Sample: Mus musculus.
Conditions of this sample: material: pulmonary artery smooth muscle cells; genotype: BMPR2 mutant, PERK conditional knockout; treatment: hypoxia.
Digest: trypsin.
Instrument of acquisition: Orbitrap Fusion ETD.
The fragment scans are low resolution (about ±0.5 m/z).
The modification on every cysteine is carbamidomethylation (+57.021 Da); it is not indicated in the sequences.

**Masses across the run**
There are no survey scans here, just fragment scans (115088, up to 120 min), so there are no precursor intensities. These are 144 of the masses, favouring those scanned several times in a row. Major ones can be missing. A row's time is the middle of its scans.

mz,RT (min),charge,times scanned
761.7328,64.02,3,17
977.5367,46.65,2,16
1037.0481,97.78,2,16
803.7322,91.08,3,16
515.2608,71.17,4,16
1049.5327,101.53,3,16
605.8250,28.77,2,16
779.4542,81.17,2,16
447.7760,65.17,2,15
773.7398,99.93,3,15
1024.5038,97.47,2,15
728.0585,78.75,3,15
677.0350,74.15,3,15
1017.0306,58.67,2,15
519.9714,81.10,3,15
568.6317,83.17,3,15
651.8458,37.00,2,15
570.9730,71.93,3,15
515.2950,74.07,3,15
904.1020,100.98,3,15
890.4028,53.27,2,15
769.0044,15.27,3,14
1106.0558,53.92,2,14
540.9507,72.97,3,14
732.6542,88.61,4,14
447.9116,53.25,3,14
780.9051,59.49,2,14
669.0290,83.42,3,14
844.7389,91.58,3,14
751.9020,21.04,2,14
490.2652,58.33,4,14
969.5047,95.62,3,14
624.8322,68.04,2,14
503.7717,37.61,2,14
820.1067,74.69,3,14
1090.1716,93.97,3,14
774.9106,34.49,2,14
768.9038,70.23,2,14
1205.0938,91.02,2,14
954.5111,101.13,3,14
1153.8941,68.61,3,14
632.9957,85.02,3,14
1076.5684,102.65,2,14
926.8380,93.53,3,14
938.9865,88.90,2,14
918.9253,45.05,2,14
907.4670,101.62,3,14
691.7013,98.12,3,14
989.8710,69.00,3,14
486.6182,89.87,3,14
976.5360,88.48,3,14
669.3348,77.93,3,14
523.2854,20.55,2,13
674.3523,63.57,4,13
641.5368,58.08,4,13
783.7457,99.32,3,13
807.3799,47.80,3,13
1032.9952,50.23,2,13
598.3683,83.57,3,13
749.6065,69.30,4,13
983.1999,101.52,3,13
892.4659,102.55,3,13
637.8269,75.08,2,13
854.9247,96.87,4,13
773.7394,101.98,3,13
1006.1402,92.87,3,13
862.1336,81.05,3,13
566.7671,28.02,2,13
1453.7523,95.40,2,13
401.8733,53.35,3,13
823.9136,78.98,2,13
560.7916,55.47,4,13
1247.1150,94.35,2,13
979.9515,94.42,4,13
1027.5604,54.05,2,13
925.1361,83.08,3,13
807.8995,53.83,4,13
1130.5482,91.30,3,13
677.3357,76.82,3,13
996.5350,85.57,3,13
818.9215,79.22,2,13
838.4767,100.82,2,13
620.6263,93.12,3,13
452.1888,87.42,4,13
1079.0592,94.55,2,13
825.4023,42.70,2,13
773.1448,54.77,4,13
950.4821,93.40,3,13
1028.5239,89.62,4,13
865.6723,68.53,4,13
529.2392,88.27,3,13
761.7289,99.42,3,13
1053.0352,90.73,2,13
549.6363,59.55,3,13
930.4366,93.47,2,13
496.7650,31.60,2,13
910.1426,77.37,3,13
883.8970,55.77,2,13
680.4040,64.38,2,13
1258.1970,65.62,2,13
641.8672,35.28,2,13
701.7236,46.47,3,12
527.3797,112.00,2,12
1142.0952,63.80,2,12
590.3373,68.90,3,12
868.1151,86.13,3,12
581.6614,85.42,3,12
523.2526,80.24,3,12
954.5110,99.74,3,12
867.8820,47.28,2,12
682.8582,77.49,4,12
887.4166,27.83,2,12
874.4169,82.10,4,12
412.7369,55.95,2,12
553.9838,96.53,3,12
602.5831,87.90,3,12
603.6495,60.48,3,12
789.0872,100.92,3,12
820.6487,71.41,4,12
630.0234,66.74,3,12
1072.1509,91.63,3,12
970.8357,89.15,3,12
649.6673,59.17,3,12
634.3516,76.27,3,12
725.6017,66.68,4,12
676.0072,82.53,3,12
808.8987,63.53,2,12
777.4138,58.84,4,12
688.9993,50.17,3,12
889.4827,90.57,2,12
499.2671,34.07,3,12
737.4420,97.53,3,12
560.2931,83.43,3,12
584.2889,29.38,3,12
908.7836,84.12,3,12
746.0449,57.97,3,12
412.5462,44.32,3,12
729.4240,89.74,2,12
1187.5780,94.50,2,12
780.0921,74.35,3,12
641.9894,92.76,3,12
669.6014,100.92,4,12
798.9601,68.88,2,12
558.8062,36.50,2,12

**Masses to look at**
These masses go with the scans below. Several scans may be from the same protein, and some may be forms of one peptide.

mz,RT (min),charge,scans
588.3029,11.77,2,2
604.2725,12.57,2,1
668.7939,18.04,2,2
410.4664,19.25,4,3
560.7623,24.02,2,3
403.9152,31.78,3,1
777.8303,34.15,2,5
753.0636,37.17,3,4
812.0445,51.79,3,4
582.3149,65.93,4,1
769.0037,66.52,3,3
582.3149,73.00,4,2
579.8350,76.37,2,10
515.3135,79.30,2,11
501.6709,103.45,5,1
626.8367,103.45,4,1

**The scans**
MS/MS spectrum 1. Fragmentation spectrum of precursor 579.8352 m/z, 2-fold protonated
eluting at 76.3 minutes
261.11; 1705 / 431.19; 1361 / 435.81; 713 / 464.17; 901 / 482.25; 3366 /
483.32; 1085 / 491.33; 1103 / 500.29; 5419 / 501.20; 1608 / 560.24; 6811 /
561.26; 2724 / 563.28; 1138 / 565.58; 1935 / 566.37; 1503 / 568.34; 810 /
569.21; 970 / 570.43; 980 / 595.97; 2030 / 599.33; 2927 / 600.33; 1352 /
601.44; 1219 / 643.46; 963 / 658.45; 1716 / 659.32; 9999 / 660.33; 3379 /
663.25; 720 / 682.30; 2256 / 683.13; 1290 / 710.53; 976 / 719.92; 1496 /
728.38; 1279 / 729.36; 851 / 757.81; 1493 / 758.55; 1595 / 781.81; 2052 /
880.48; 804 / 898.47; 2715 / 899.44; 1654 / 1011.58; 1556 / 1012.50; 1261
Peptide: ATITIVEGILE
Match confidence: high, 99%
Runners-up: -
From: Transmembrane glycoprotein NMB (Gpnmb, Q99P91)
Assigned peaks: y2+ (261.11), y4+ (431.19), y5+ (560.24), y6+ (659.32), b5+ (500.29), b6+ (599.33), b7+ (728.38), b9+ (898.47), b10+ (1011.58), b5-H2O+ (482.25), b9-H2O+ (880.48), b5-H2O+ isotope (483.32), b5+ isotope (501.20), y5+ isotope (561.26), b6+ isotope (600.33), y6+ isotope (660.33), b9+ isotope (899.44), b10+ isotope (1012.50)

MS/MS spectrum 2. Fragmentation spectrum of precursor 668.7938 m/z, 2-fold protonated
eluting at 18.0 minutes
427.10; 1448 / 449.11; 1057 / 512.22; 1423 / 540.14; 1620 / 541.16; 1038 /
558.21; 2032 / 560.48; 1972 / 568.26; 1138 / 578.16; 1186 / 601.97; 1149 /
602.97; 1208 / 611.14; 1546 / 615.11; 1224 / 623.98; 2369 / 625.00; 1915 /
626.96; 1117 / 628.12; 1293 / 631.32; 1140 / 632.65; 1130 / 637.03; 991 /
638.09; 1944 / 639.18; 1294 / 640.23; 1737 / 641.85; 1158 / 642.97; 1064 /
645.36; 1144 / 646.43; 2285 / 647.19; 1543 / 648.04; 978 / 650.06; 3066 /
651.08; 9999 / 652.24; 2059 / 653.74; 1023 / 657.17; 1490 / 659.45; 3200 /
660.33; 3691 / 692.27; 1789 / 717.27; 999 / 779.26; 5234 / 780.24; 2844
Peptide: ELSDISNENCR
Match confidence: fairly high, 85%
Runners-up: -
From: Transmembrane glycoprotein NMB (Gpnmb, Q99P91)
Assigned peaks: y3+ (449.11), y4+ (578.16), y5+ (692.27), y6+ (779.26), b5+ (558.21), b6+ (645.36), b4-H2O+ (427.10), b5-H2O+ (540.14), precursor-H2O++ (659.45), y6+ isotope (780.24)

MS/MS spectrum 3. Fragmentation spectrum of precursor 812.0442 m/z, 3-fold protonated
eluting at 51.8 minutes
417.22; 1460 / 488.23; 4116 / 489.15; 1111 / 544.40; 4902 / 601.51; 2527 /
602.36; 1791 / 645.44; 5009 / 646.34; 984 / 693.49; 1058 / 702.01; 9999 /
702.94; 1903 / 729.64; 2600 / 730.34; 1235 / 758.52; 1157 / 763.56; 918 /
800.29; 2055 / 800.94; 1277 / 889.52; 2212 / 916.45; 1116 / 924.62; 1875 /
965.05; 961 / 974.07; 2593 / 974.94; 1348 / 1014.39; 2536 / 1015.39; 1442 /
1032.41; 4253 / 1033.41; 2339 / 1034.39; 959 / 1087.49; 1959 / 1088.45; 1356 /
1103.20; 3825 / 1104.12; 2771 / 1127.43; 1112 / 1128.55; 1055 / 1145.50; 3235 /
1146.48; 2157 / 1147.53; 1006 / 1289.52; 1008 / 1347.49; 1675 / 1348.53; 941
Peptide: GATPMEACTIISDPTCQIAQNR
Match confidence: high, 99%
Runners-up: -
From: Transmembrane glycoprotein NMB (Gpnmb, Q99P91)
Assigned peaks: y3+ (417.22), y4+ (488.23), y9+ (1087.49), y9++ (544.40), y11+ (1289.52), y11++ (645.44), y12++ (702.01), y13++ (758.52), y16++ (924.62), y19++ (1103.20), b10+ (1032.41), b11+ (1145.50), b13+ (1347.49), b18++ (974.07), b8-H2O+ (800.29), b10-H2O+ (1014.39), b18-H2O++ (965.05), y4+ isotope (489.15), b10-H2O+ isotope (1015.39), b10+ isotope (1033.41), y9+ isotope (1088.45), b11+ isotope (1146.48), b13+ isotope (1348.53)

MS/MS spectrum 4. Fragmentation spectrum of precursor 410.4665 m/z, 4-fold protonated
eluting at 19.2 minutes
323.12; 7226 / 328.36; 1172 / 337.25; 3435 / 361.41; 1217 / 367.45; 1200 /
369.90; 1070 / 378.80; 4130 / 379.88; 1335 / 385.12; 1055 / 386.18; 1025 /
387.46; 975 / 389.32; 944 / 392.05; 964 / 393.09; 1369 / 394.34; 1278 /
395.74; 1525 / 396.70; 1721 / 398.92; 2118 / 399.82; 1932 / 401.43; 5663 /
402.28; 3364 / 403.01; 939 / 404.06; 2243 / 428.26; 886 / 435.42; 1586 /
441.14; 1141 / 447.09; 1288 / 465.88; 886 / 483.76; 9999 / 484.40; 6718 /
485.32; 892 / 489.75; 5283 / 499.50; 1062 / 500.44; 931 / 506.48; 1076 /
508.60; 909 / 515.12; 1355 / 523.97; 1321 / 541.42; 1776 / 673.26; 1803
Peptide: GDQEKDPLLQDKPR
Match confidence: high, 99%
Runners-up: -
From: Transmembrane glycoprotein NMB (Gpnmb, Q99P91)
Assigned peaks: y4+ (515.12), y6++ (378.80), y7++ (435.42), y8++ (483.76), y8+++ (323.12), y9++ (541.42), b6+ (673.26), b6++ (337.25), y12+++ or b9-H2O++ (489.75)

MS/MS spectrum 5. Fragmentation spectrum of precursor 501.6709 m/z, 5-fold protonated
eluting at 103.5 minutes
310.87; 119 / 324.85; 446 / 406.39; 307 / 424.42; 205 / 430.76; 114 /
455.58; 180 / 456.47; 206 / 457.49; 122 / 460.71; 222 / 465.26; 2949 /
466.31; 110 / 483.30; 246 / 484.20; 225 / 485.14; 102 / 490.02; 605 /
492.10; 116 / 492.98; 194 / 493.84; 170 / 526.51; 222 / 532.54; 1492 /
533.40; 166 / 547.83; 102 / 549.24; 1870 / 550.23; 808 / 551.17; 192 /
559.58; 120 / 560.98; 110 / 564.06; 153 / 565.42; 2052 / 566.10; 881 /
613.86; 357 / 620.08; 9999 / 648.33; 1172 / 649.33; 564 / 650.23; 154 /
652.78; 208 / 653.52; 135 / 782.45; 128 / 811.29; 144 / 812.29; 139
Peptide: KWSFVYVFHTLGQYFQKLGR
Match confidence: fairly high, 90%
Runners-up: -
From: Transmembrane glycoprotein NMB (Gpnmb, Q99P91)
Assigned peaks: y13+++ (532.54), y14+++ (565.42), y15+++ (620.08), y16+++ (652.78), b4+ (549.24), b5++ (324.85), b6++ (406.39), b5+ or b10++ (648.33), b4+ isotope (550.23)

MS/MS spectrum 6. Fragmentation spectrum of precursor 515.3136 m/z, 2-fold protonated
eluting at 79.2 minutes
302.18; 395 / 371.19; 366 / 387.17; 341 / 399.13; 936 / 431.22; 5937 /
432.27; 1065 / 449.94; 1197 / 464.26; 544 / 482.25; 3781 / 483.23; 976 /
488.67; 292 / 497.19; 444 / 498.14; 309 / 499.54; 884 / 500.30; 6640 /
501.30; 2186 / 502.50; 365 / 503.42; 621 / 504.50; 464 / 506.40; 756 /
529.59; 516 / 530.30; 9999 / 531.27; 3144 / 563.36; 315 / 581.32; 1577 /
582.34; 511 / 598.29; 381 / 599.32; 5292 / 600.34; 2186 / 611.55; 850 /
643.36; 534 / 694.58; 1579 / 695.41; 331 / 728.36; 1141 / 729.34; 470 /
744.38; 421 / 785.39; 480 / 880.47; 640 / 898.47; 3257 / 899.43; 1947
Compared with scan 1, the neutral mass is about 129.04 Da lighter. The peaks in common include scan 1's b5+, b6+, b7+ and b9+. Shifted by that mass: that scan's y4+ to 302.18 (y3+ here), y5+ to 431.22 (y4+ here), y6+ to 530.30 (y5+ here).
Peptide: ATITIVEGIL
Match confidence: high, 99%
Runners-up: -
From: Transmembrane glycoprotein NMB (Gpnmb, Q99P91)
Assigned peaks: y3+ (302.18), y4+ (431.22), y5+ (530.30), y6+ (643.36), y7+ (744.38), b4+ (387.17), b5+ (500.30), b6+ (599.32), b7+ (728.36), b8+ (785.39), b9+ (898.47), b5-H2O+ (482.25), b6-H2O+ (581.32), b9-H2O+ (880.47), precursor-H2O++ (506.40), y4+ isotope (432.27), b5-H2O+ isotope (483.23), b5+ isotope (501.30), y5+ isotope (531.27), b6+ isotope (600.34), b7+ isotope (729.34), b9+ isotope (899.43)

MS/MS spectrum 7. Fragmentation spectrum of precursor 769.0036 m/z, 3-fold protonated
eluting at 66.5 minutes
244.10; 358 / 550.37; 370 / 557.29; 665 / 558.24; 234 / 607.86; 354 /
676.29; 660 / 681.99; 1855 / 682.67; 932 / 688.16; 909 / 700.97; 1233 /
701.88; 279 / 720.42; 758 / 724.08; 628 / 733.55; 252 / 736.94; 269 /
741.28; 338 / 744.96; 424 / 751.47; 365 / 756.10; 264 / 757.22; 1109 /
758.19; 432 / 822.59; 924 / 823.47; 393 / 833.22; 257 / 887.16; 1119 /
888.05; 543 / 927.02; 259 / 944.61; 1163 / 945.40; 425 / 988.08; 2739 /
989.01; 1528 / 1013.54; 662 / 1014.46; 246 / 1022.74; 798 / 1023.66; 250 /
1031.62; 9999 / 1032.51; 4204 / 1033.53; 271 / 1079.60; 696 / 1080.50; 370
Peptide: GWSSDENEWDEHLYPVWR
Match confidence: high, 99%
Runners-up: -
From: Transmembrane glycoprotein NMB (Gpnmb, Q99P91)
Assigned peaks: y4+ (557.29), y5+ (720.42), y8++ (550.37), y9++ (607.86), y10++ (700.97), y12++ (822.59), y13++ (887.16), y14++ (944.61), y15++ (988.08), y16++ (1031.62), y16+++ (688.16), b2+ (244.10), b12++ (736.94), y16-H2O+++ (681.99), y4+ isotope (558.24)

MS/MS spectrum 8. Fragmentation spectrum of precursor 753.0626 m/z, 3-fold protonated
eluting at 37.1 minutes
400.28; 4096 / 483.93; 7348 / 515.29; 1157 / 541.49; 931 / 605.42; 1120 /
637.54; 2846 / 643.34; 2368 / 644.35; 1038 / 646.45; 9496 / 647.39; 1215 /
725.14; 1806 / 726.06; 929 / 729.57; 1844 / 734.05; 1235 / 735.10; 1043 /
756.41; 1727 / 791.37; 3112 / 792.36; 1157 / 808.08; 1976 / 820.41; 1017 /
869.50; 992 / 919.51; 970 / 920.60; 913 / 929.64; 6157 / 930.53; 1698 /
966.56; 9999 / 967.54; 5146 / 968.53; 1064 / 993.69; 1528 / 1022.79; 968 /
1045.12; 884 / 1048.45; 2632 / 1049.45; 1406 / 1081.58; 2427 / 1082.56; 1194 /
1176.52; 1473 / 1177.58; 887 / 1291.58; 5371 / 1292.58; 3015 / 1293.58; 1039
Against scan 4, this peptide measures about 618.33 Da heavier. The peaks in common include that scan's y4+ and y9++. Shifted by that mass, divided by the ion's charge: that scan's b6+ to 1291.58 (b11+ here), b6++ to 646.45 (b11++ here).
Peptide: APFFRGDQEKDPLLQDKPR
Match confidence: high, 99%
Runners-up: -
From: Transmembrane glycoprotein NMB (Gpnmb, Q99P91)
Assigned peaks: y3+ (400.28), y4+ (515.29), y5+ (643.34), y6+ (756.41), y7+ (869.50), y8+ (966.56), y9+ (1081.58), y9++ (541.49), y10++ (605.42), y12++ (734.05), y14++ (820.41), y17++ (1045.12), y18+++ (729.57), b8+ (919.51), b9+ (1048.45), b10+ (1176.52), b11+ (1291.58), b11++ (646.45), b14++ (808.08), b16++ (929.64), b17++ (993.69), b7+ or y13++ (791.37), y5+ isotope (644.35), y8+ isotope (967.54), b9+ isotope (1049.45), y9+ isotope (1082.56), b10+ isotope (1177.58), b11+ isotope (1292.58)

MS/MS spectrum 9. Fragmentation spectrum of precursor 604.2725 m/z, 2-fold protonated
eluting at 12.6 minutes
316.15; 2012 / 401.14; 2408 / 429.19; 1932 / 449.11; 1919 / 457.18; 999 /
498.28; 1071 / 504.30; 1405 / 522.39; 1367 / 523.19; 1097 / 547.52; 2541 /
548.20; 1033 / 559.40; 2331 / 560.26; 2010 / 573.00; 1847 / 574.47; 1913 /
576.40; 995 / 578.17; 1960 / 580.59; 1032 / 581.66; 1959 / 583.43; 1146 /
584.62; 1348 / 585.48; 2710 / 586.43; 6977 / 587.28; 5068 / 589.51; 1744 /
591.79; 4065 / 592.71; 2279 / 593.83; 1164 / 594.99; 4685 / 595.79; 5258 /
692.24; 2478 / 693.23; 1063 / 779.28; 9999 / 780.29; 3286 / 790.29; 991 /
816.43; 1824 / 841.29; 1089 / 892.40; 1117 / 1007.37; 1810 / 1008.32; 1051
Compared with scan 2, the neutral mass is about 129.04 Da lighter. Shared peaks include scan 2's y3+, y4+, y5+ and y6+. Shifted by that mass: scan 2's b5+ to 429.19 (b4+ here).
Peptide: LSDISNENCR
Match confidence: high, 99%
Runners-up: -
From: Transmembrane glycoprotein NMB (Gpnmb, Q99P91)
Assigned peaks: y3+ (449.11), y4+ (578.17), y5+ (692.24), y6+ (779.28), y7+ (892.40), y8+ (1007.37), y8++ (504.30), b3+ (316.15), b4+ (429.19), b5-H2O+ (498.28), a4+ (401.14), precursor-H2O++ (594.99), y5+ isotope (693.23), y6+ isotope (780.29), y8+ isotope (1008.32)

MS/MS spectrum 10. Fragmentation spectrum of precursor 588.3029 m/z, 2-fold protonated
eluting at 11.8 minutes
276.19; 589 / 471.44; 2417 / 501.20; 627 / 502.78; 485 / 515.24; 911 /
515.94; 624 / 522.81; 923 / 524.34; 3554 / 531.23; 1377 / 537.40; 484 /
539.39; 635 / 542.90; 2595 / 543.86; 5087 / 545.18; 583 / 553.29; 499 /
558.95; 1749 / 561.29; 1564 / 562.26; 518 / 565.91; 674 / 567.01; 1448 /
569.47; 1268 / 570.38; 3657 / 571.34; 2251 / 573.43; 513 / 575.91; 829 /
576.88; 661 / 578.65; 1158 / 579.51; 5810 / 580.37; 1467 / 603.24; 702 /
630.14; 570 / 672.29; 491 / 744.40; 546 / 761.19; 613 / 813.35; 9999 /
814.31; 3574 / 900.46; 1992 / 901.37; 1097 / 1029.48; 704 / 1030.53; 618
Peptide: AYKPIGNCPR
Match confidence: high, 99%
Runners-up: -
From: Transmembrane glycoprotein NMB (Gpnmb, Q99P91)
Assigned peaks: y5+ (603.24), y7+ (813.35), y8++ (471.44), b5+ (573.43), b7+ (744.40), precursor-H2O++ (579.51), y7+ isotope (814.31)

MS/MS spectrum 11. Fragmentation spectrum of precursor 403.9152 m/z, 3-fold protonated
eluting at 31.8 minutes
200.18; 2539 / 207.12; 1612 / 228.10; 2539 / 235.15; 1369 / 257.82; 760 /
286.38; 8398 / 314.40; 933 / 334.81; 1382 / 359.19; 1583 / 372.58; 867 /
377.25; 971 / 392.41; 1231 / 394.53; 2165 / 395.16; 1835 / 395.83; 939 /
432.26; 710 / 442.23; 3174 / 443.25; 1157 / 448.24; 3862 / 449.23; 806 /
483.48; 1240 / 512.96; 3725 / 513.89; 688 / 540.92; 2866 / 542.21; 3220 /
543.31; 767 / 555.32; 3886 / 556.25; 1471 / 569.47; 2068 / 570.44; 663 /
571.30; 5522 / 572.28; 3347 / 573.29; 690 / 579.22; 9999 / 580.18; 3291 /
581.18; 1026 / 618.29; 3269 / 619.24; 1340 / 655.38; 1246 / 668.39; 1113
Peptide: GKGLSVLLSHAK
Match confidence: fairly high, 90%
Runners-up: -
From: Transmembrane glycoprotein NMB (Gpnmb, Q99P91)
Assigned peaks: y4+ (442.23), y5+ (555.32), y6+ (668.39), y6++ (334.81), y10++ (512.96), b6+ (542.21), b7+ (655.38), y2-H2O+ (200.18), b6+ isotope (543.31), y5+ isotope (556.25)

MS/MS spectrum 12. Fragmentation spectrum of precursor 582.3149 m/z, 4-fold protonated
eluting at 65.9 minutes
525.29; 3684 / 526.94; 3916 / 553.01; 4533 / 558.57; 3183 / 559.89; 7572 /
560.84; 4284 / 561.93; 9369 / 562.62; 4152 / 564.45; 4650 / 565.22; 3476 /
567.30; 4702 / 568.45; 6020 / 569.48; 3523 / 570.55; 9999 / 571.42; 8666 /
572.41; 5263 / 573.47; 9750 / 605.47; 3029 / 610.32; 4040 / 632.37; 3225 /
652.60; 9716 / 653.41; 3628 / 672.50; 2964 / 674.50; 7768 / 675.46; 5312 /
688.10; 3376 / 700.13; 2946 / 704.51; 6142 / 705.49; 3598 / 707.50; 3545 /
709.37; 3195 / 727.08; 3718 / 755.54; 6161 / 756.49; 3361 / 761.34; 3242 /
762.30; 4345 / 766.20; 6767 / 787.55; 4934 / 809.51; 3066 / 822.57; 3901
Peptide: VKDVYVITDQIPVFVTM[+15.9949]SQK
Match confidence: fairly high, 90%
Runners-up: -
From: Transmembrane glycoprotein NMB (Gpnmb, Q99P91)
Assigned peaks: y5+ (610.32), y6+ (709.37), y13++ (755.54), b14++ (809.51)

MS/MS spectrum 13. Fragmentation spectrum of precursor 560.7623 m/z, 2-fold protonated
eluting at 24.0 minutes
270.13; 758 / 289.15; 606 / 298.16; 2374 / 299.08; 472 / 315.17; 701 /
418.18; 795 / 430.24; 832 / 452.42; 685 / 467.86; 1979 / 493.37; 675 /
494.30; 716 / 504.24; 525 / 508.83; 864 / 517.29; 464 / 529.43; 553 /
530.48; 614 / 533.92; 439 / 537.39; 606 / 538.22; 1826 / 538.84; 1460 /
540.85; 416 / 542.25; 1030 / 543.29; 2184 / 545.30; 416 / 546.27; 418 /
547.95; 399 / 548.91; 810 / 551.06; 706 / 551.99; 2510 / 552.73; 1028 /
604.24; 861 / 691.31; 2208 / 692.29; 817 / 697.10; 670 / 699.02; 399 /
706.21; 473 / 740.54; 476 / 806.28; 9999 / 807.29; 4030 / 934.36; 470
Peptide: WKDSWEGGR
Match confidence: high, 99%
Runners-up: -
From: Transmembrane glycoprotein NMB (Gpnmb, Q99P91)
Assigned peaks: y3+ (289.15), y4+ (418.18), y5+ (604.24), y6+ (691.31), y7+ (806.28), y8+ (934.36), y8++ (467.86), b2+ (315.17), b3+ (430.24), b4+ (517.29), b2-NH3+ (298.16), precursor-H2O++ (551.99), precursor-NH3++ (552.73), y6+ isotope (692.29), y7+ isotope (807.29)

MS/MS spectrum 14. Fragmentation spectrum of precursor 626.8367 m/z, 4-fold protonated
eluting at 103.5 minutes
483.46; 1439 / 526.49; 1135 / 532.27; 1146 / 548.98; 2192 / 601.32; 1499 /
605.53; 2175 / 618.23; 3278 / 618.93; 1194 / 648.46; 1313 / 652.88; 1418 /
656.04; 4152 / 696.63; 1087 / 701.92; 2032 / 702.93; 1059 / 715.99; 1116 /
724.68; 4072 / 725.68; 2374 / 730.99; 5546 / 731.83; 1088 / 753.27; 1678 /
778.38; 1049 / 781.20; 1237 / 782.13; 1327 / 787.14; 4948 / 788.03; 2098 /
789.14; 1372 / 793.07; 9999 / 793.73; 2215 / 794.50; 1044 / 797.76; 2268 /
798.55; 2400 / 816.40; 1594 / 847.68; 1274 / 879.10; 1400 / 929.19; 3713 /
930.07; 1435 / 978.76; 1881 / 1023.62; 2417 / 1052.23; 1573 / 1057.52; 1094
Peptide: KWSFVYVFHTLGQYFQKLGR
Match confidence: high, 99%
Runners-up: -
From: Transmembrane glycoprotein NMB (Gpnmb, Q99P91)
Assigned peaks: y5+ (601.32), y10++ (605.53), y11++ (656.04), y12++ (724.68), y14++ (847.68), y15++ (929.19), y16++ (978.76), y16+++ (652.88), y17++ (1052.23), y17+++ (701.92), y18+++ (730.99), y19+++ (793.07), b8+ (1057.52), b14++ (879.10), b10++ or b5+ (648.46), b13++ or y13++ (797.76)

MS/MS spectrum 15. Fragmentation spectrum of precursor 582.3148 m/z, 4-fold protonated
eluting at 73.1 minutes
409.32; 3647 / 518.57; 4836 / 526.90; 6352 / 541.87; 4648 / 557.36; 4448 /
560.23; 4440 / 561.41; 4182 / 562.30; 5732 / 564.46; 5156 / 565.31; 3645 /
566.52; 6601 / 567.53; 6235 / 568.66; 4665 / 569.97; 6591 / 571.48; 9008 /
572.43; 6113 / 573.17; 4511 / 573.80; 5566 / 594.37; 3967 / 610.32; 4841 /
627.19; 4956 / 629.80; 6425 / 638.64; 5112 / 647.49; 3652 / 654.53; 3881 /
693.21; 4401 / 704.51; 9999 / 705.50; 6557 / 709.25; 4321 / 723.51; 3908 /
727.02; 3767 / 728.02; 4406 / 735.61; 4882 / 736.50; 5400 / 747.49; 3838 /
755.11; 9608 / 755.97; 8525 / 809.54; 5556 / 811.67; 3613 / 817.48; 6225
The same precursor as scan 12, but 7 min later. Recurring here: that scan's b14++, y5+ and y6+.
Peptide: VKDVYVITDQIPVFVTM[+15.9949]SQK
Match confidence: fairly high, 90%
Runners-up: -
From: Transmembrane glycoprotein NMB (Gpnmb, Q99P91)
Assigned peaks: y5+ (610.32), y6+ (709.25), y11++ (647.49), b6+ (704.51), b7+ (817.48), b14++ (809.54)

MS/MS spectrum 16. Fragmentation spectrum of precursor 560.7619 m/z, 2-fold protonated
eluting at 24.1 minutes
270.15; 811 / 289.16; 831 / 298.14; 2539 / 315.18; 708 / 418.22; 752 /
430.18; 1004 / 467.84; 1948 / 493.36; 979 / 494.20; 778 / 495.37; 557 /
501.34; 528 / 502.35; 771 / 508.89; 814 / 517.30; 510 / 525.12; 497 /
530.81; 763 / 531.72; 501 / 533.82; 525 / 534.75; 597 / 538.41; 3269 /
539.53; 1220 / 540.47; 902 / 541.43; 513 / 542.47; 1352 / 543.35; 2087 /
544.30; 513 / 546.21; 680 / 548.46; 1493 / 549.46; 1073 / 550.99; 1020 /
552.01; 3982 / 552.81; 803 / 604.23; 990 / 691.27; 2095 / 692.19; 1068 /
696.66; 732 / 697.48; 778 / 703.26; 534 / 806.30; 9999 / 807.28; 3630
Same precursor as scan 13 and at about the same time. Shared peaks include scan 13's b3+, b4+, y3+, y4+, y5+, y6+, y7+ and y8++.
Peptide: WKDSWEGGR
Match confidence: high, 99%
Runners-up: -
From: Transmembrane glycoprotein NMB (Gpnmb, Q99P91)
Assigned peaks: y3+ (289.16), y4+ (418.22), y5+ (604.23), y6+ (691.27), y7+ (806.30), y8++ (467.84), b2+ (315.18), b3+ (430.18), b4+ (517.30), b5+ (703.26), b2-NH3+ (298.14), precursor-H2O++ (552.01), y6+ isotope (692.19), y7+ isotope (807.28)

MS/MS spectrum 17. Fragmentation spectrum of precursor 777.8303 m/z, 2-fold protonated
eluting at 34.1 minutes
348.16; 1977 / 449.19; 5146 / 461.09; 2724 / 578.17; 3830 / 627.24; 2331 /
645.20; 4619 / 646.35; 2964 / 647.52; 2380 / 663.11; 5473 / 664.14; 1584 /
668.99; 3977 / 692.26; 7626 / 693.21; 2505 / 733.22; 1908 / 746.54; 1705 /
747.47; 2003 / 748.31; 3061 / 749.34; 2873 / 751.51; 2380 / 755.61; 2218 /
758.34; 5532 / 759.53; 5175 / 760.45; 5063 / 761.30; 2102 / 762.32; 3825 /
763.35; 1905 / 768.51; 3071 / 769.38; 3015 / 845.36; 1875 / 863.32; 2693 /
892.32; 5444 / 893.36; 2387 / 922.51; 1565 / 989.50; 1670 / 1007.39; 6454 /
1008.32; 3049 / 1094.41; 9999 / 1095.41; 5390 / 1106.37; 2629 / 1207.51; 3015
Against scan 2, this peptide measures about 218.07 Da heavier. Recurring here: scan 2's y3+, y4+ and y5+. Shifted by that mass: scan 2's b6+ to 863.32 (b8+ here).
Peptide: SMELSDISNENCR
Match confidence: high, 99%
Runners-up: -
From: Transmembrane glycoprotein NMB (Gpnmb, Q99P91)
Assigned peaks: y3+ (449.19), y4+ (578.17), y5+ (692.26), y7+ (892.32), y8+ (1007.39), y9+ (1094.41), y10+ (1207.51), y11++ (668.99), b3+ (348.16), b4+ (461.09), b6+ (663.11), b8+ (863.32), b10+ (1106.37), b6-H2O+ (645.20), b8-H2O+ (845.36), precursor-H2O++ (768.51), b6+ isotope (664.14), y5+ isotope (693.21), y7+ isotope (893.36), y8+ isotope (1008.32), y9+ isotope (1095.41)

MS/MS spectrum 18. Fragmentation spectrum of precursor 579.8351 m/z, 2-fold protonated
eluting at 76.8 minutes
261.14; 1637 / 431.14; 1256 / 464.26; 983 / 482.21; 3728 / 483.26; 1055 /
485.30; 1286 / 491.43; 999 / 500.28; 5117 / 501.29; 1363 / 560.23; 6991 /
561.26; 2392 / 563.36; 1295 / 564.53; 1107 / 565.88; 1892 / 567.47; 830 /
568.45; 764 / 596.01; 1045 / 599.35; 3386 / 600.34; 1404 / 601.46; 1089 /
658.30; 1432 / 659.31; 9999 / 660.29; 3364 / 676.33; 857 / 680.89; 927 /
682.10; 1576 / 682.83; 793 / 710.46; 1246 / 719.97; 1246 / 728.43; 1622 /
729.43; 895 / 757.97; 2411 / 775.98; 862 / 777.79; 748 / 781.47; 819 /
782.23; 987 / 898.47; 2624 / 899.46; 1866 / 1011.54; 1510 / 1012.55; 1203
Same precursor as scan 1 and at about the same time. The peaks in common include that scan's b6+, b7+, b9+, b10+, y2+, y4+, y5+ and y6+.
Peptide: ATITIVEGILE
Match confidence: high, 99%
Runners-up: -
From: Transmembrane glycoprotein NMB (Gpnmb, Q99P91)
Assigned peaks: y2+ (261.14), y4+ (431.14), y5+ (560.23), y6+ (659.31), b5+ (500.28), b6+ (599.35), b7+ (728.43), b9+ (898.47), b10+ (1011.54), b5-H2O+ (482.21), b7-H2O+ (710.46), b5-H2O+ isotope (483.26), b5+ isotope (501.29), y5+ isotope (561.26), b6+ isotope (600.34), y6+ isotope (660.29), b7+ isotope (729.43), b9+ isotope (899.46), b10+ isotope (1012.55)

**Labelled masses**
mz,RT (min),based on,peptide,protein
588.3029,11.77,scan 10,AYKPIGNCPR,Gpnmb
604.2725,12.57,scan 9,LSDISNENCR,Gpnmb
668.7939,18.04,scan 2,ELSDISNENCR,Gpnmb
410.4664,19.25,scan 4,GDQEKDPLLQDKPR,Gpnmb
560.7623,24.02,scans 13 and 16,WKDSWEGGR,Gpnmb
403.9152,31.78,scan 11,GKGLSVLLSHAK,Gpnmb
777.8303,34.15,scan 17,SMELSDISNENCR,Gpnmb
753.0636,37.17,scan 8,APFFRGDQEKDPLLQDKPR,Gpnmb
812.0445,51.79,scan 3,GATPMEACTIISDPTCQIAQNR,Gpnmb
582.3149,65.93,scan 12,VKDVYVITDQIPVFVTM[+15.9949]SQK,Gpnmb
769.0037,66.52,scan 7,GWSSDENEWDEHLYPVWR,Gpnmb
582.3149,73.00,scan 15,VKDVYVITDQIPVFVTM[+15.9949]SQK,Gpnmb
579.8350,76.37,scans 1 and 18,ATITIVEGILE,Gpnmb
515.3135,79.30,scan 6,ATITIVEGIL,Gpnmb
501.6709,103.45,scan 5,KWSFVYVFHTLGQYFQKLGR,Gpnmb
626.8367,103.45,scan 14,KWSFVYVFHTLGQYFQKLGR,Gpnmb

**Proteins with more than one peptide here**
- Scans 1, 2, 3, 4, 5, 6, 7, 8, 9, 10, 11, 12, 13, 14, 15, 16, 17 and 18: 14 peptides of Transmembrane glycoprotein NMB (Gpnmb, Q99P91). These scans cover residues 46-63, 69-77, 170-189, 226-245, 362-374, 383-393, 422-443, 528-537 and 542-572 of its 574 residues.